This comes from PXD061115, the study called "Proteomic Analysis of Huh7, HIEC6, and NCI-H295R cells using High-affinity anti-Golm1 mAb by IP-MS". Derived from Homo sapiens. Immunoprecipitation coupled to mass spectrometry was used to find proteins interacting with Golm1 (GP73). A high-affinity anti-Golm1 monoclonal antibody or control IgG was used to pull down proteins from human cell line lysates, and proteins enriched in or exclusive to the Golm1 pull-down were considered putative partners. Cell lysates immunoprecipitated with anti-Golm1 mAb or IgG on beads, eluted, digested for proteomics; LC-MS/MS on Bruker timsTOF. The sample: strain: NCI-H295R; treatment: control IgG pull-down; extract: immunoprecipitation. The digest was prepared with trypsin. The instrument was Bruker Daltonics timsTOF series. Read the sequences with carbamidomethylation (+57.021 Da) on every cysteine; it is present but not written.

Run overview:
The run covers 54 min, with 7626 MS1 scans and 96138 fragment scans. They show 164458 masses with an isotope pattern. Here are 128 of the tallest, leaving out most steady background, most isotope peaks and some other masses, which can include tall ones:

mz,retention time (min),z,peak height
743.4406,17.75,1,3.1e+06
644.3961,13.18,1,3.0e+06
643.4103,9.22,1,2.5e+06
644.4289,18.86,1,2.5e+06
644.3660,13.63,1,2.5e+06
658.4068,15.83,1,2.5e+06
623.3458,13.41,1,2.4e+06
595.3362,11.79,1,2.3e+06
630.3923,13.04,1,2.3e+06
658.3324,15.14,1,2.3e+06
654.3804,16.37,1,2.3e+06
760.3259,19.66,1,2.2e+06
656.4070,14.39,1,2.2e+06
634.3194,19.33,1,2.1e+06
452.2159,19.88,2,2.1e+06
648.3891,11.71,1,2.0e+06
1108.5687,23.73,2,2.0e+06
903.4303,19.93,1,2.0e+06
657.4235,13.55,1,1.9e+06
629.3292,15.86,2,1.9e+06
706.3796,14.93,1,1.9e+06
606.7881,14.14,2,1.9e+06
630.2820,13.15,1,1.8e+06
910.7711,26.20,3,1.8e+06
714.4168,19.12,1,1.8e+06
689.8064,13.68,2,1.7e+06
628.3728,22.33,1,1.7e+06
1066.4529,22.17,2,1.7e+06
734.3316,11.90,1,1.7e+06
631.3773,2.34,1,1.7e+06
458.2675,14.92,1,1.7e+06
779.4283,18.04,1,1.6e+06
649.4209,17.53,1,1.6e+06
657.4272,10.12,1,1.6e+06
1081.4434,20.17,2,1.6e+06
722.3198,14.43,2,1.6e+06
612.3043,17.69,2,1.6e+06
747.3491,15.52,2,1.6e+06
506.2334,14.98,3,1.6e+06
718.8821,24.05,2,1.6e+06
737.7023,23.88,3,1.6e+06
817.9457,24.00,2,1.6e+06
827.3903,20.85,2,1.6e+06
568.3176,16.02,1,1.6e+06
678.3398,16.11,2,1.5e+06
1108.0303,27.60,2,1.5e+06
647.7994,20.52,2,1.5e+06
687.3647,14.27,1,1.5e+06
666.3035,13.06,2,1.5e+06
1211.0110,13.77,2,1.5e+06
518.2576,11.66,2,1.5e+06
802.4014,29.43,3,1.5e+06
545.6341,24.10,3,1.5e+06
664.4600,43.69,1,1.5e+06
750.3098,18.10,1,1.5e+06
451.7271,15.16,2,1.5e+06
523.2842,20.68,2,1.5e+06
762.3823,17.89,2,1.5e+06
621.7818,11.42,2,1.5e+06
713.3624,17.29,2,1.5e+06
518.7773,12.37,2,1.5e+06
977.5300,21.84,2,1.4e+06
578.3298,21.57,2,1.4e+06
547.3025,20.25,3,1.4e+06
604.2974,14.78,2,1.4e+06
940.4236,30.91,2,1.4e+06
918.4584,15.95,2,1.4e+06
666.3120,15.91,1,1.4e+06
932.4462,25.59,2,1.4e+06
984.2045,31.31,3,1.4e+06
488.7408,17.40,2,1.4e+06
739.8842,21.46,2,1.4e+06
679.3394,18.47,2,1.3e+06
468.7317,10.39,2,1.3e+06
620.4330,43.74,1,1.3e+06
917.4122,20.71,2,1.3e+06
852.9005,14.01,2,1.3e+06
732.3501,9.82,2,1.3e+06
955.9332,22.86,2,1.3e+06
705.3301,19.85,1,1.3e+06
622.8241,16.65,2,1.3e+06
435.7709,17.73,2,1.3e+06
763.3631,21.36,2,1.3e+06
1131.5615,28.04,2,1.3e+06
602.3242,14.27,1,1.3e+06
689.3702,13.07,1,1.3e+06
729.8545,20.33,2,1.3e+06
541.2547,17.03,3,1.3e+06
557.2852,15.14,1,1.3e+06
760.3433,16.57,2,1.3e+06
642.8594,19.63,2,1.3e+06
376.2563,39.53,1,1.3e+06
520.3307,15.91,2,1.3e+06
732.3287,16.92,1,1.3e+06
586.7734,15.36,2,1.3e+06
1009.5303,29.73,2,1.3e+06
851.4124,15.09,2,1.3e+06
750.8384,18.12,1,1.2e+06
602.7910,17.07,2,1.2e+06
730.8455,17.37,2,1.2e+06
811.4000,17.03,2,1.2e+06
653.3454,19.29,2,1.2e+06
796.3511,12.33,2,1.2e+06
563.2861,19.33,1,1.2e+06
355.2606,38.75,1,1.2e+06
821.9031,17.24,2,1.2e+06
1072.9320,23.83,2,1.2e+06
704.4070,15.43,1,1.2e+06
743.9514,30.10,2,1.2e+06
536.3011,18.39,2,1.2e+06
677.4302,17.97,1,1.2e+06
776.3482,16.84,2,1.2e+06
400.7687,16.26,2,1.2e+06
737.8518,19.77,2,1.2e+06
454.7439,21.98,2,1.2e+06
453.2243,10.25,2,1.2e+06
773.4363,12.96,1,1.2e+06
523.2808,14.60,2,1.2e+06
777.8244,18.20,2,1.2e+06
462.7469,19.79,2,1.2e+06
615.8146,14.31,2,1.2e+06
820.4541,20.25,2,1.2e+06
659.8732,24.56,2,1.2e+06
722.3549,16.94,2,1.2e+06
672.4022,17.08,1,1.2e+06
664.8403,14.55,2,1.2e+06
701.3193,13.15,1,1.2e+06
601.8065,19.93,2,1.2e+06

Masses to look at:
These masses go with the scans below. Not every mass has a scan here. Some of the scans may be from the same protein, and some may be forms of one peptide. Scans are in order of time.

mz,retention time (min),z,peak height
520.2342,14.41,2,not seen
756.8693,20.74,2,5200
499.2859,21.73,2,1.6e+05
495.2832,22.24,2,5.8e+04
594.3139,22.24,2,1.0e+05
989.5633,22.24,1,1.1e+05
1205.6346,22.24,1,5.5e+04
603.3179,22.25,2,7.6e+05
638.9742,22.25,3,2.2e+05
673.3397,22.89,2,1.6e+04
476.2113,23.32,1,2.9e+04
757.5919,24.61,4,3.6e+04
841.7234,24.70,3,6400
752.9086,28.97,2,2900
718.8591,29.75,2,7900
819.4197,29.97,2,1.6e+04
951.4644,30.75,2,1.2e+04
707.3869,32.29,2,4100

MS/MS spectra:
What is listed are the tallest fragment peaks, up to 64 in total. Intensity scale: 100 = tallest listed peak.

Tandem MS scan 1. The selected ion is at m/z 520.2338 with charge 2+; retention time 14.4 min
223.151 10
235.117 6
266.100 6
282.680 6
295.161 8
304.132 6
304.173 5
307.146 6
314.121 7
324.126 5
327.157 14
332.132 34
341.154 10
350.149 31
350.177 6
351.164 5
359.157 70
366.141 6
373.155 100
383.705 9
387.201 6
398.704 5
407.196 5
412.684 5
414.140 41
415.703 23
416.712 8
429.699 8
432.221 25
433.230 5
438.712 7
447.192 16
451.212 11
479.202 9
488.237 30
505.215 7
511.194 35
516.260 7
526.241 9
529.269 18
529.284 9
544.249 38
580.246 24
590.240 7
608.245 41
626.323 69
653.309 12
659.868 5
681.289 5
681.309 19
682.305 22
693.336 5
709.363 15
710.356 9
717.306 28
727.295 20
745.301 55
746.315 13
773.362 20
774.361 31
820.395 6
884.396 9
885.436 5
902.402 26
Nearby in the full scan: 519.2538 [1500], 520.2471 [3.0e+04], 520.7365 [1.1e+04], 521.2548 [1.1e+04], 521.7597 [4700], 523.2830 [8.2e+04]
Assigned peaks: 295.161 (y2 +IY), 432.221 (y3 +H), 529.269 (y4 +P), 626.323 (y5 +P), 773.362 (y6 +M(ox)), 902.402 (y7 +E), 414.140 (b3 +HEM(ox)), 511.194 (b4 +P), 608.245 (b5 +P), 745.301 (b6 +H), 373.155 (b6++), 429.699 (b7++ +I), 709.363 (y6-CH4SO), 884.396 (y7-H2O), 447.192 (b4-CH4SO), 544.249 (b5-CH4SO), 590.240 (b5-H2O), 681.309 (b6-CH4SO), 727.295 (b6-H2O), 580.246 (a5), 717.306 (a6), 488.237 (prec-CH4SO++), 235.117 (internal-PH), 479.202 (internal-M(ox)PPH)
Proposed sequence: HEM(ox)PPHIY (prob. 0.99)
Protein: Myosin-9 (MYH9, P35579) (or a close relative)

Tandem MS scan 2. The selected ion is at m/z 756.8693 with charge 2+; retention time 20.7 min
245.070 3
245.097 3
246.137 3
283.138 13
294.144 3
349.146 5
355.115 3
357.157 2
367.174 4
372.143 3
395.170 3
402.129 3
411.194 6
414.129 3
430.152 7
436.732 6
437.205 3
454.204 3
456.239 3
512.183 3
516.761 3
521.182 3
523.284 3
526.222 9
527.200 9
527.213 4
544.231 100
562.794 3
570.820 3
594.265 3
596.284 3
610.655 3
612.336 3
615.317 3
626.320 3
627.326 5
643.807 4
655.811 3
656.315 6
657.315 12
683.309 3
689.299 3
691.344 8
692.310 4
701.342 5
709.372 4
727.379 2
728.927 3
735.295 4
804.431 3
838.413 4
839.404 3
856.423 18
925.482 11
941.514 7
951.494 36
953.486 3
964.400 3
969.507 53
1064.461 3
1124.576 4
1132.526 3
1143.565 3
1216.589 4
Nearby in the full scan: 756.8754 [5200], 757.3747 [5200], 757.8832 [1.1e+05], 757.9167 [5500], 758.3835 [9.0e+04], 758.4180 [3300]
Assigned peaks: 544.231 (y5), 657.315 (y6 +I), 656.315 (b6), 856.423 (b8 +VT), 969.507 (b9 +I), 626.320 (b12++ +PGQ), 430.152 (y4-NH3), 526.222 (y5-H2O), 527.200 (y5-NH3), 838.413 (b8-H2O), 839.404 (b8-NH3), 951.494 (b9-H2O), 941.514 (a9), 283.138 (internal-PGQ), 411.194 (internal-PGQQ)
Proposed sequence: FLSNGHVTIPGQQD (prob. 0.75); something else (prob. 0.25)
Protein: Myosin-9 (MYH9, P35579), if the peptide is right

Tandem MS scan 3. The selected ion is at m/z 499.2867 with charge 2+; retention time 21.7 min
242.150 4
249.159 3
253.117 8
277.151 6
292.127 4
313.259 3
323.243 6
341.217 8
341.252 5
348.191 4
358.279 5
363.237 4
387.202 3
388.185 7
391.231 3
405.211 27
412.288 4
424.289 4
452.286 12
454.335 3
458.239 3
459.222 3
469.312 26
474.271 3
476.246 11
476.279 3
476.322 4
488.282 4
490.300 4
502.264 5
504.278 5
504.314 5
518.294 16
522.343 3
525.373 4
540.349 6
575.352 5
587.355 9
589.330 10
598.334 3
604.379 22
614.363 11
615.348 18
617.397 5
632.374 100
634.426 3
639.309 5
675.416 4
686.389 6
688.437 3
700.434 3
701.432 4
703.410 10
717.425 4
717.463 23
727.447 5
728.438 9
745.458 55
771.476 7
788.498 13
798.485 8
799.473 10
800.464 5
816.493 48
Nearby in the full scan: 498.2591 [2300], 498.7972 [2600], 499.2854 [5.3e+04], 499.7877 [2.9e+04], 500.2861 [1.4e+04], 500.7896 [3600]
Assigned peaks: 253.117 (y2 +AY), 341.252 (b3 +KVI), 469.312 (b4 +Q), 632.374 (b5 +Y), 745.458 (b6 +L), 816.493 (b7 +A), 348.191 (y3-H2O), 323.243 (b3-H2O), 452.286 (b4-NH3), 614.363 (b5-H2O), 615.348 (b5-NH3), 727.447 (b6-H2O), 798.485 (b7-H2O), 799.473 (b7-NH3), 313.259 (a3), 604.379 (a5), 717.463 (a6), 788.498 (a7), 242.150 (internal-IQ), 249.159 (internal-YL-CO), 277.151 (internal-YL), 292.127 (internal-QY), 341.217 (internal-VIQ), 405.211 (internal-IQY), 476.246 (internal-QYLA), 504.278 (internal-VIQY), 518.294 (internal-IQYL)
Proposed sequence: KVIQYLAY (prob. 0.98)
Protein: Myosin-9 (MYH9, P35579)

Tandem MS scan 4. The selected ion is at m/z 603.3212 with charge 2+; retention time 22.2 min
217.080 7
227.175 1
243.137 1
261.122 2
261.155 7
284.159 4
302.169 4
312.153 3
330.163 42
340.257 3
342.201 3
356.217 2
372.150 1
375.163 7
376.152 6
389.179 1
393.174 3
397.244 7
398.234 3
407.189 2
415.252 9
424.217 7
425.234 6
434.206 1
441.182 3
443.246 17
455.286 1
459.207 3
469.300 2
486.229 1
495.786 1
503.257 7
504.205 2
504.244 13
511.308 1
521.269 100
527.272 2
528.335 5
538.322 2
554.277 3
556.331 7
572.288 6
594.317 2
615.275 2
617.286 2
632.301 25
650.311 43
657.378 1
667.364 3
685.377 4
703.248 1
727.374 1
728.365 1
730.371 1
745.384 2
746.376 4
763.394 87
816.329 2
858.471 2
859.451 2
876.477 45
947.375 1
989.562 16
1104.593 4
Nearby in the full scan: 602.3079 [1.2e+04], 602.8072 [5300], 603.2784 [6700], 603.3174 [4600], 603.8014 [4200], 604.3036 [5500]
Assigned peaks: 261.155 (y2 +NK), 424.217 (y3 +Y), 521.269 (y4 +P), 650.311 (y5 +E), 763.394 (y6 +L), 876.477 (y7 +L), 989.562 (y8 +L), 1104.593 (y9 +D), 217.080 (b2 +TD), 330.163 (b3 +L), 443.246 (b4 +L), 556.331 (b5 +L), 685.377 (b6 +E), 407.189 (y3-NH3), 503.257 (y4-H2O), 504.244 (y4-NH3), 632.301 (y5-H2O), 745.384 (y6-H2O), 858.471 (y7-H2O), 859.451 (y7-NH3), 312.153 (b3-H2O), 425.234 (b4-H2O), 538.322 (b5-H2O), 667.364 (b6-H2O), 302.169 (a3), 415.252 (a4), 528.335 (a5), 657.378 (a6), 594.317 (prec-H2O++), 227.175 (internal-LL), 261.122 (internal-PY), 340.257 (internal-LLL), 342.201 (internal-DLL), 356.217 (internal-LLE), 375.163 (internal-PYN), 455.286 (internal-DLLL), 469.300 (internal-LLLE), 504.205 (internal-EPYN)
Proposed sequence: TDLLLEPYNK (prob. 0.99)
Protein: Myosin-9 (MYH9, P35579)

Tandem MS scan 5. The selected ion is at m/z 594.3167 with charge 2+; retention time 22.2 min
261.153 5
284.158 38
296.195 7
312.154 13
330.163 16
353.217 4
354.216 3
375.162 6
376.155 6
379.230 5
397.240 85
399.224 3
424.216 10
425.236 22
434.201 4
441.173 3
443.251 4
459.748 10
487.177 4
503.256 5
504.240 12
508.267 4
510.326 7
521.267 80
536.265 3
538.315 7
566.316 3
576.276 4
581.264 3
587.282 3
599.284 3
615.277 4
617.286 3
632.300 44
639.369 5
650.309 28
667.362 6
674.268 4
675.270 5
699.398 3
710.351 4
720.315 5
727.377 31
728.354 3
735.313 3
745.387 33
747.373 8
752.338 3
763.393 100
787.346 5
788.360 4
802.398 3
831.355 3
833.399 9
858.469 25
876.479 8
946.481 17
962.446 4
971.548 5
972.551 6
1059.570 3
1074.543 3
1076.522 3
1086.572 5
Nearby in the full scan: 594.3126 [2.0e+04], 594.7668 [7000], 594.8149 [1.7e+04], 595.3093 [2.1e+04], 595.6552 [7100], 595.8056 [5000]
Assigned peaks: 261.153 (y2 +NK), 424.216 (y3 +Y), 521.267 (y4 +P), 632.300 (y5 +E(-h2o)), 745.387 (y6 +L), 858.469 (y7 +L), 971.548 (y8 +L), 1086.572 (y9 +D), 330.163 (b3 +TDL), 443.251 (b4 +L), 667.362 (b6 +LE(-h2o)), 503.256 (y4-H2O), 504.240 (y4-NH3), 615.277 (y5-NH3), 727.377 (y6-H2O), 728.354 (y6-NH3), 312.154 (b3-H2O), 425.236 (b4-H2O), 538.315 (b5-H2O), 639.369 (a6), 375.162 (internal-PYN), 972.551 (y8 isotope)
Proposed sequence: TDLLLE(-h2o)PYNK (prob. 0.45); something else (prob. 0.55)
Protein: Myosin-9 (MYH9, P35579), if the peptide is right

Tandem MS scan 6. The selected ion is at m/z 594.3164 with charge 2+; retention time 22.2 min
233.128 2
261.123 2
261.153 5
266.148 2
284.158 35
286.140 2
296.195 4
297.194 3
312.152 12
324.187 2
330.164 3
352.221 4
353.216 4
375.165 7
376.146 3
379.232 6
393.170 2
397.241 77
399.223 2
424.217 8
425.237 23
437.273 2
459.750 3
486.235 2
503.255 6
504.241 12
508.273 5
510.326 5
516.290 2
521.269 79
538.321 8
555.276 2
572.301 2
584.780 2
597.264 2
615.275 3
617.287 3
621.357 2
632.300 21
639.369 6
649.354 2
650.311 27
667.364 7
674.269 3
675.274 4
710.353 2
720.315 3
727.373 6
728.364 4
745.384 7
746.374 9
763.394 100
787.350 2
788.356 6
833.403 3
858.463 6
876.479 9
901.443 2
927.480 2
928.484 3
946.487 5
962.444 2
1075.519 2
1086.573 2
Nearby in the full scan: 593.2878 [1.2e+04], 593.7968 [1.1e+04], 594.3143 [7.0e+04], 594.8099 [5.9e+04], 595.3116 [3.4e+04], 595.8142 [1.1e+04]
Compared with scan 4, this peptide measures about 18.01 Da lighter. Recurring here: scan 4's y2, y3, y4, y5, y6 and y7. Shifted by that mass: that scan's b3 to 312.152, b4 to 425.237, b5 to 538.321, b6 to 667.364, y9 to 1086.573.
Assigned peaks: 261.153 (y2 +NK), 424.217 (y3 +Y), 521.269 (y4 +P), 650.311 (y5 +E), 763.394 (y6 +L), 876.479 (y7 +L), 1086.573 (y9 +D(-h2o)L), 312.152 (b3 +TD(-h2o)L), 425.237 (b4 +L), 538.321 (b5 +L), 667.364 (b6 +E), 927.480 (b8 +PY), 503.255 (y4-H2O), 504.241 (y4-NH3), 632.300 (y5-H2O), 745.384 (y6-H2O), 746.374 (y6-NH3), 858.463 (y7-H2O), 649.354 (b6-H2O), 284.158 (a3), 397.241 (a4), 510.326 (a5), 639.369 (a6), 233.128 (internal-PY-CO), 261.123 (internal-PY), 324.187 (internal-D(-h2o)LL), 375.165 (internal-PYN), 437.273 (internal-D(-h2o)LLL)
Proposed sequence: TD(-h2o)LLLEPYNK (prob. 0.60); T(-h2o)DLLLEPYNK (prob. 0.25); something else (prob. 0.15)
Protein: Myosin-9 (MYH9, P35579)

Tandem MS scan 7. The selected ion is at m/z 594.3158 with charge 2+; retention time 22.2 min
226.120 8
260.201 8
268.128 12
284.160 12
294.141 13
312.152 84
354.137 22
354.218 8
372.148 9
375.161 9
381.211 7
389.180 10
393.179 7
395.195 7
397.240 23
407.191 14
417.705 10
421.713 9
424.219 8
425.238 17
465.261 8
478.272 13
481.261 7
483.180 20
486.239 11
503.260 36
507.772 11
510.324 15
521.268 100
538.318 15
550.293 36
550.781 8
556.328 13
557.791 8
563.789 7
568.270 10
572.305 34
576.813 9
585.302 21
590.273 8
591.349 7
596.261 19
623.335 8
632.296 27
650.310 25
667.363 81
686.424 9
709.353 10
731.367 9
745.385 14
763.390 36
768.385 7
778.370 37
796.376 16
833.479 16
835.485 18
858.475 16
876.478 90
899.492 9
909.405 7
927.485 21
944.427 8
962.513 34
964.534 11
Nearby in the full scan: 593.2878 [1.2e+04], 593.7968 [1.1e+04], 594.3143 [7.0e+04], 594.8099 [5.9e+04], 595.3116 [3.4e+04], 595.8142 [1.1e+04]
Assigned peaks: no assignments
Proposed sequence: not identified

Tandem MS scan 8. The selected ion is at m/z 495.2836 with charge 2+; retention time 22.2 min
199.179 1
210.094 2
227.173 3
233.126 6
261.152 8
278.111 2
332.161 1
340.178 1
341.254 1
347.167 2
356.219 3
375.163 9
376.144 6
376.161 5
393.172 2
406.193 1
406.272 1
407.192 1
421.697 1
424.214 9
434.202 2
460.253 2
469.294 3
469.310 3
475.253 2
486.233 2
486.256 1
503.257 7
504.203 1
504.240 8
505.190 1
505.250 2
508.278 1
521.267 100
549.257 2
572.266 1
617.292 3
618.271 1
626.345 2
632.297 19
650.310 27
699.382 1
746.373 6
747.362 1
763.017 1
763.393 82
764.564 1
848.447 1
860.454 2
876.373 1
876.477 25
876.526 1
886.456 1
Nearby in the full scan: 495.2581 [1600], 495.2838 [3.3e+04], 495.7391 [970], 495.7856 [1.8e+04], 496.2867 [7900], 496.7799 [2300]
Relative to scan 4, this peptide measures about 216.08 Da lighter. The two peak together, so the shorter may have broken off the longer in the ion source. Recurring here: that scan's y2, y3, y4, y5, y6 and y7. Shifted by that mass: that scan's b4 to 227.173 (b2 here), b6 to 469.294 (b4 here).
Assigned peaks: 261.152 (y2 +NK), 424.214 (y3 +Y), 521.267 (y4 +P), 650.310 (y5 +E), 763.393 (y6 +L), 876.477 (y7 +L), 227.173 (b2 +LL), 469.294 (b4 +LE), 407.192 (y3-NH3), 503.257 (y4-H2O), 504.240 (y4-NH3), 632.297 (y5-H2O), 746.373 (y6-NH3), 199.179 (a2), 278.111 (internal-YN), 375.163 (internal-PYN), 504.203 (internal-EPYN)
Proposed sequence: LLLEPYNK (prob. 0.99)
Protein: Myosin-9 (MYH9, P35579)

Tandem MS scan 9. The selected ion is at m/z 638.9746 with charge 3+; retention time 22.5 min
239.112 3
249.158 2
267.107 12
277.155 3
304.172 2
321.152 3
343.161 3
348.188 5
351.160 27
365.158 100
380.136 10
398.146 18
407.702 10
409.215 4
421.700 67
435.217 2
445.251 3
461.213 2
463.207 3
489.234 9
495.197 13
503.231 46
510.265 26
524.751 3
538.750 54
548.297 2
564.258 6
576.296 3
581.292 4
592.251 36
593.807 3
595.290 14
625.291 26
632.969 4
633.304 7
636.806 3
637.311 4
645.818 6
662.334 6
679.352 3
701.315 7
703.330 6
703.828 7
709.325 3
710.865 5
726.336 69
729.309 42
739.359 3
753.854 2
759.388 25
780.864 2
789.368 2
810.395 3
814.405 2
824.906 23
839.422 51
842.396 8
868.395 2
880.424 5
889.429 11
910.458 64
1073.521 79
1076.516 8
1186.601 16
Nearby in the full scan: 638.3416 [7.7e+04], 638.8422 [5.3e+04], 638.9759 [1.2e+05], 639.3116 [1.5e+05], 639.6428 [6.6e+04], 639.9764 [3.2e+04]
Assigned peaks: 409.215 (y3 +AYR), 510.265 (y4 +T), 625.291 (y5 +D), 726.336 (y6 +T), 839.422 (y7 +I), 910.458 (y8 +A), 1073.521 (y9 +Y), 1186.601 (y10 +I), 593.807 (y10++), 662.334 (y11++ +H), 710.865 (y12++ +P), 759.388 (y13++ +P), 824.906 (y14++ +M), 889.429 (y15++ +E), 267.107 (b2 +HE), 398.146 (b3 +M), 495.197 (b4 +P), 592.251 (b5 +P), 729.309 (b6 +H), 365.158 (b6++), 842.396 (b7 +I), 421.700 (b7++), 503.231 (b8++ +Y), 538.750 (b9++ +A), 595.290 (b10++ +I), 645.818 (b11++ +T), 703.330 (b12++ +D), 753.854 (b13++ +T), 789.368 (b14++ +A), 321.152 (y2-NH3), 880.424 (y15-H2O++), 380.136 (b3-H2O), 636.806 (b11-H2O++), 239.112 (a2), 564.258 (a5), 701.315 (a6), 632.969 (prec-H2O+++), 633.304 (prec-NH3+++), 249.158 (internal-IY-CO), 277.155 (internal-IY), 348.188 (internal-IYA), 445.251 (internal-PPHI), 463.207 (internal-MPPH), 679.352 (internal-PPHIYA), 637.311 (b11-H2O++ isotope), 703.828 (b12++ isotope)
Proposed sequence: HEMPPHIYAITDTAYR (prob. 0.99)
Protein: Myosin-9 (MYH9, P35579)

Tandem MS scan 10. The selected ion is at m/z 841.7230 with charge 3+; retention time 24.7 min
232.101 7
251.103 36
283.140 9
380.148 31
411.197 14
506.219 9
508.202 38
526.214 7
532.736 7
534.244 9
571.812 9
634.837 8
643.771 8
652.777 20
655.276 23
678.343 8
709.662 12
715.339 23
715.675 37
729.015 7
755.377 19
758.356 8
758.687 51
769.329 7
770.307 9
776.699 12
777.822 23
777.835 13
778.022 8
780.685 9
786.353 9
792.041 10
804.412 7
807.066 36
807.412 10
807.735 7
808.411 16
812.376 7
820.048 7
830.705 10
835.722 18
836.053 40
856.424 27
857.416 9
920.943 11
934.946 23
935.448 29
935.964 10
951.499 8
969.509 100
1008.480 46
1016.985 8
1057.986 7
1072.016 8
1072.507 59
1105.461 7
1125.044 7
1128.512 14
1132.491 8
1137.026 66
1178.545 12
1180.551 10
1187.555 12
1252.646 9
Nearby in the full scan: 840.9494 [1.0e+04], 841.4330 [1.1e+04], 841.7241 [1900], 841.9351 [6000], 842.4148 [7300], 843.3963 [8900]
Assigned peaks: 251.103 (y2 +TM), 380.148 (y3 +E), 508.202 (y4 +Q), 655.276 (y5 +F), 777.835 (y13++), 755.377 (b7), 856.424 (b8 +T), 969.509 (b9 +I), 934.946 (b17++), 1008.480 (b18++ +F), 1072.507 (b19++ +Q), 1137.026 (b20++ +E), 1187.555 (b21++ +T), 506.219 (y8-H2O++), 951.499 (b9-H2O), 1128.512 (b20-NH3++), 1178.545 (b21-H2O++), 835.722 (prec-H2O+++), 836.053 (prec-NH3+++), 283.140 (internal-PGQ), 411.197 (internal-PGQQ), 935.448 (b17++ isotope)
Proposed sequence: FLSNGHVTIPGQQDKDMFQETM (prob. 0.90)
Protein: Myosin-9 (MYH9, P35579)

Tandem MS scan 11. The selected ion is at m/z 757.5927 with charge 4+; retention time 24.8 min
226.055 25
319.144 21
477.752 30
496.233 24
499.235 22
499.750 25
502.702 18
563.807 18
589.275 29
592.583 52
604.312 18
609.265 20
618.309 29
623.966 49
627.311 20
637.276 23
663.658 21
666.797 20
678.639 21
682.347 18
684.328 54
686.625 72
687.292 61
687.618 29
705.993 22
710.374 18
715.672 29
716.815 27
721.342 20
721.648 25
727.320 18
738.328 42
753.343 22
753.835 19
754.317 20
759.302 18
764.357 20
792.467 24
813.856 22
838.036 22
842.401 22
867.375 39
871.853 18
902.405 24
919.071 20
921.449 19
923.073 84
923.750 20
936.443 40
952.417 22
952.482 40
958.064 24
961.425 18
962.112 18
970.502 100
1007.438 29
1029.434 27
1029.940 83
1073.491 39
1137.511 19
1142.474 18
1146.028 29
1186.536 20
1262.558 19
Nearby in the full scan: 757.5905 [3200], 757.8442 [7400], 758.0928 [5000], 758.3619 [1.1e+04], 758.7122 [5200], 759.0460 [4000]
Assigned peaks: 637.276 (y5), 319.144 (y5++), 738.328 (y6 +T), 867.375 (y7 +E), 592.583 (y14+++), 952.417 (y15++ +Q), 1029.434 (y17++ +PG), 686.625 (y17+++), 923.073 (y24+++), 970.502 (b9), 952.482 (b9-H2O), 618.309 (b12-NH3++), 682.347 (b13-NH3++), 753.343 (prec-NH3++++)
Proposed sequence: FLSN(deam)GHVTIPGQQDKDM(ox)FQETMEAMR (prob. 0.55); something else (prob. 0.45)
Protein: Myosin-9 (MYH9, P35579), if the peptide is right

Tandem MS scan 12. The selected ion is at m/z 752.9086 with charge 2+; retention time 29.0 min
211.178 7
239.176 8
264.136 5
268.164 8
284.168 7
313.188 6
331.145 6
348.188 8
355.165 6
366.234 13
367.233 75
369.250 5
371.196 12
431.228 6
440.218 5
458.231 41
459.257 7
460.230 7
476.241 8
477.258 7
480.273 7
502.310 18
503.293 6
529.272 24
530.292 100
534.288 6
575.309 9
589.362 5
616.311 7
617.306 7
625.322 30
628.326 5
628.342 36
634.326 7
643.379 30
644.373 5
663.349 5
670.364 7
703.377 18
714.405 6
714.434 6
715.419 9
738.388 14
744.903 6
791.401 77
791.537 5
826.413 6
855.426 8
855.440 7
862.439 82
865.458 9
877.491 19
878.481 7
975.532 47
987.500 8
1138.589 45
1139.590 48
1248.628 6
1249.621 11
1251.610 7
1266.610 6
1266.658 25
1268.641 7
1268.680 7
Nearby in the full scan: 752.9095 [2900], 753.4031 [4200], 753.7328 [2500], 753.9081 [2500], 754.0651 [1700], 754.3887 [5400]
Assigned peaks: 284.168 (y2 +HK), 458.231 (y4 +SS), 529.272 (y5 +A), 628.342 (y6 +V), 791.401 (y7 +Y), 862.439 (y8 +A), 975.532 (y9 +L), 1138.589 (y10 +Y), 1266.658 (y11 +Q), 239.176 (b2 +(+26)-VI), 367.233 (b3 +Q), 530.292 (b4 +Y), 643.379 (b5 +L), 714.405 (b6 +A), 877.491 (b7 +Y), 440.218 (y4-H2O), 1248.628 (y11-H2O), 1249.621 (y11-NH3), 625.322 (y11-NH3++), 211.178 (a2), 348.188 (internal-YLA), 1139.590 (y10 isotope)
Proposed sequence: (+26)-VIQYLAYVASSHK (prob. 0.65); something else (prob. 0.35)
Protein: Myosin-9 (MYH9, P35579), if the peptide is right

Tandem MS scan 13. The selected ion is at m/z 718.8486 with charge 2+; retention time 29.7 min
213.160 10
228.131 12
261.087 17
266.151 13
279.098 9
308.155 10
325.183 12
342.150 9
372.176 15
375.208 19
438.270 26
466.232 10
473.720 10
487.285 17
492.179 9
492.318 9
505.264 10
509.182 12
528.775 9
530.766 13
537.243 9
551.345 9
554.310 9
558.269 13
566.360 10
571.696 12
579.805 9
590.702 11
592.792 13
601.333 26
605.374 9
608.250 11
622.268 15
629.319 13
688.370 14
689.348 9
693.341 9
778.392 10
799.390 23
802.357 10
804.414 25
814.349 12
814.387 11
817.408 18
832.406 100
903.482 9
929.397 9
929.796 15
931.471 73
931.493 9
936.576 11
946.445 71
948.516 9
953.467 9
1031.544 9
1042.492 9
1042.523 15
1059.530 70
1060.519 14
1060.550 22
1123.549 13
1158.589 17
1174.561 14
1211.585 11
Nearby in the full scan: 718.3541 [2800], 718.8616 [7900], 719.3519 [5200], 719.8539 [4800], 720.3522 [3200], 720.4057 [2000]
Assigned peaks: 279.098 (y2 +EM), 228.131 (b2 +NL), 325.183 (b3 +P), 438.270 (b4 +I), 601.333 (b5 +Y), 688.370 (b6 +S), 817.408 (b7 +E), 946.445 (b8 +E), 1059.530 (b9 +I), 1158.589 (b10 +V), 261.087 (y2-H2O), 308.155 (b3-NH3), 799.390 (b7-H2O), 1042.523 (b9-NH3), 372.176 (internal-EEI), 509.182 (internal-YSEE)
Proposed sequence: NLPIYSEEIVEM (prob. 0.99)
Protein: Myosin-9 (MYH9, P35579)

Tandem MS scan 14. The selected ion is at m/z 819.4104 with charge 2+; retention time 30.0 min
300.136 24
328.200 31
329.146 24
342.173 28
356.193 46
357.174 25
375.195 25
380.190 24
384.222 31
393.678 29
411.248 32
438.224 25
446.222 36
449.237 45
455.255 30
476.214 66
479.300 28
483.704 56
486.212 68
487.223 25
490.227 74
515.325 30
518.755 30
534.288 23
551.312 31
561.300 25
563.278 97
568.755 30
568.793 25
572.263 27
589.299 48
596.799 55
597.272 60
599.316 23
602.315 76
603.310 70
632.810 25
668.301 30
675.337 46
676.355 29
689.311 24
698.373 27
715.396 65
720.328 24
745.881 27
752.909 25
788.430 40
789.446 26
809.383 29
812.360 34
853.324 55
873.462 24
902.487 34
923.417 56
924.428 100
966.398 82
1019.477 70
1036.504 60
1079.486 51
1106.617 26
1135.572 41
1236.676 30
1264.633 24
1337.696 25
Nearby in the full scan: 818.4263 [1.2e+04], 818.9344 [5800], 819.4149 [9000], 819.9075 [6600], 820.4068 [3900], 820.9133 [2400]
Assigned peaks: 446.222 (y4), 602.315 (y6 +VG), 715.396 (y7 +I), 490.227 (b4), 589.299 (b5 +V), 923.417 (b8 +NGY), 1036.504 (b9 +I), 1135.572 (b10 +V), 357.174 (y3-H2O), 486.212 (y5-NH3), 698.373 (y7-NH3), 572.263 (b5-NH3), 1019.477 (b9-NH3), 561.300 (a5), 329.146 (internal-DVN), 342.173 (internal-VGAN), 356.193 (internal-GANI), 476.214 (internal-NFDV)
Proposed sequence: INFDVNGYIVGANIE (prob. 0.90)
Protein: Myosin-9 (MYH9, P35579)

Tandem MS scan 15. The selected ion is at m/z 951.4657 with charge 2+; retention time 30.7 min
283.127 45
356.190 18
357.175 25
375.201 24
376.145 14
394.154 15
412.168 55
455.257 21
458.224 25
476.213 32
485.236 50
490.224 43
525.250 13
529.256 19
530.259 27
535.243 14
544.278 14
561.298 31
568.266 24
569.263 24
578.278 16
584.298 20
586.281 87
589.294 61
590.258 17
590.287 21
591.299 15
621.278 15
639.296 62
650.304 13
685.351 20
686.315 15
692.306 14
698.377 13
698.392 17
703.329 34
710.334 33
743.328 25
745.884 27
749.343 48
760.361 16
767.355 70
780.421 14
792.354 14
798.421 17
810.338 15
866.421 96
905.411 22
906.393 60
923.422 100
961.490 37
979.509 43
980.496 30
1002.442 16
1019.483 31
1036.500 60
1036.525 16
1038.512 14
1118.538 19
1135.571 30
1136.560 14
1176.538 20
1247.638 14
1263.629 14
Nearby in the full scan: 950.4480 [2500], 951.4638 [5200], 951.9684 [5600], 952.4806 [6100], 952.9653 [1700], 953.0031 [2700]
Compared with scan 14, this peptide measures about 264.11 Da heavier. Recurring here: that scan's b4, b5, b8, b9 and b10. Shifted by that mass: scan 14's y4 to 710.334 (y6 here), y6 to 866.421 (y8 here), y7 to 979.509 (y9 here).
Assigned peaks: 283.127 (y2 +TY), 412.168 (y3 +E), 525.250 (y4 +I), 639.296 (y5 +N), 710.334 (y6 +A), 767.355 (y7 +G), 866.421 (y8 +V), 979.509 (y9 +I), 375.201 (b3 +INF), 490.224 (b4 +D), 589.294 (b5 +V), 703.329 (b6 +N), 760.361 (b7 +G), 923.422 (b8 +Y), 1036.500 (b9 +I), 1135.571 (b10 +V), 1263.629 (b12 +GA), 394.154 (y3-H2O), 621.278 (y5-H2O), 749.343 (y7-H2O), 961.490 (y9-H2O), 686.315 (b6-NH3), 743.328 (b7-NH3), 905.411 (b8-H2O), 906.393 (b8-NH3), 1019.483 (b9-NH3), 1118.538 (b10-NH3), 561.298 (a5), 356.190 (internal-GANI), 357.175 (internal-NIE), 458.224 (internal-NIET), 476.213 (internal-NFDV)
Proposed sequence: INFDVNGYIVGANIETY (prob. 0.99)
Protein: Myosin-9 (MYH9, P35579)

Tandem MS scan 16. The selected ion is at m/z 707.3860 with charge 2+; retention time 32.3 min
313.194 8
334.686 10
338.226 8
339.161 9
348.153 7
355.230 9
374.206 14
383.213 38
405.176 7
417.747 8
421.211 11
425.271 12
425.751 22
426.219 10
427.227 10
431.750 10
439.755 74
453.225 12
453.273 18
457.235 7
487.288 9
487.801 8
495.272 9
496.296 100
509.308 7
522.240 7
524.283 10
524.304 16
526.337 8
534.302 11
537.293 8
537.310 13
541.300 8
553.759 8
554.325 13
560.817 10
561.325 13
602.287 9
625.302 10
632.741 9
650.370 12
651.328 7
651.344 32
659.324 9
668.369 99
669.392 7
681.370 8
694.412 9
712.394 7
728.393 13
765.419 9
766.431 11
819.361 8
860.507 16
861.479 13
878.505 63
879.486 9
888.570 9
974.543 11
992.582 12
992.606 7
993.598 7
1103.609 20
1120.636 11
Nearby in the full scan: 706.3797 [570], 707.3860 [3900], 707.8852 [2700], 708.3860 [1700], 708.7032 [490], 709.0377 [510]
Assigned peaks: 355.230 (b3 +QLL), 554.325 (b5 +QA), 668.369 (b6 +N), 765.419 (b7 +P), 878.505 (b8 +I), 1120.636 (b10 +LE), 405.176 (y4-H2O), 728.393 (y7-H2O), 537.293 (b5-NH3), 651.344 (b6-NH3), 861.479 (b8-NH3), 1103.609 (b10-NH3), 348.153 (internal-EAF), 427.227 (internal-LQAN), 524.304 (internal-PILEA)
Proposed sequence: QLLQANPILEAFG (prob. 0.85); QIIQANPLLEAFG (prob. 0.10)
Protein: Myosin-9 (MYH9, P35579) (or a close relative)

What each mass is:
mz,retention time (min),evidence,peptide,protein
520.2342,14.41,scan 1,HEM(ox)PPHIY,MYH9 (or a close relative)
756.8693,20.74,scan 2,FLSNGHVTIPGQQD (uncertain),"MYH9, if the peptide is right"
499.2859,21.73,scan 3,KVIQYLAY,MYH9
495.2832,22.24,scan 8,LLLEPYNK,MYH9
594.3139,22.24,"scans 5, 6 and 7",TD(-h2o)LLLEPYNK (site uncertain),MYH9
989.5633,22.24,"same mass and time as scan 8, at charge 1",LLLEPYNK,MYH9
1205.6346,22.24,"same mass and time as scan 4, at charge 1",TDLLLEPYNK,MYH9
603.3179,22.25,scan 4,TDLLLEPYNK,MYH9
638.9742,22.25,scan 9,HEMPPHIYAITDTAYR,MYH9
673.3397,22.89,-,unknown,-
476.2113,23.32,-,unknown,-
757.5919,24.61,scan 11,FLSN(deam)GHVTIPGQQDKDM(ox)FQETMEAMR (uncertain),"MYH9, if the peptide is right"
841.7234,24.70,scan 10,FLSNGHVTIPGQQDKDMFQETM,MYH9
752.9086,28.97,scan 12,(+26)-VIQYLAYVASSHK (uncertain),"MYH9, if the peptide is right"
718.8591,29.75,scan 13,NLPIYSEEIVEM,MYH9
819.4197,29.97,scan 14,INFDVNGYIVGANIE,MYH9
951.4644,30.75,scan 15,INFDVNGYIVGANIETY,MYH9
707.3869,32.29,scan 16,QLLQANPILEAFG,MYH9 (or a close relative)

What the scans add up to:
- Scans 1, 3, 4, 6, 8, 9, 10, 13, 14, 15 and 16: 10 peptides of Myosin-9 (MYH9, P35579). These scans cover residues 126-137, 144-159, 186-193, 210-222, 241-257, 290-299 and 302-323 of its 1960 residues. 2 of the peptides could also come from a close relative. Scans 2, 5, 11 and 12 may belong here too.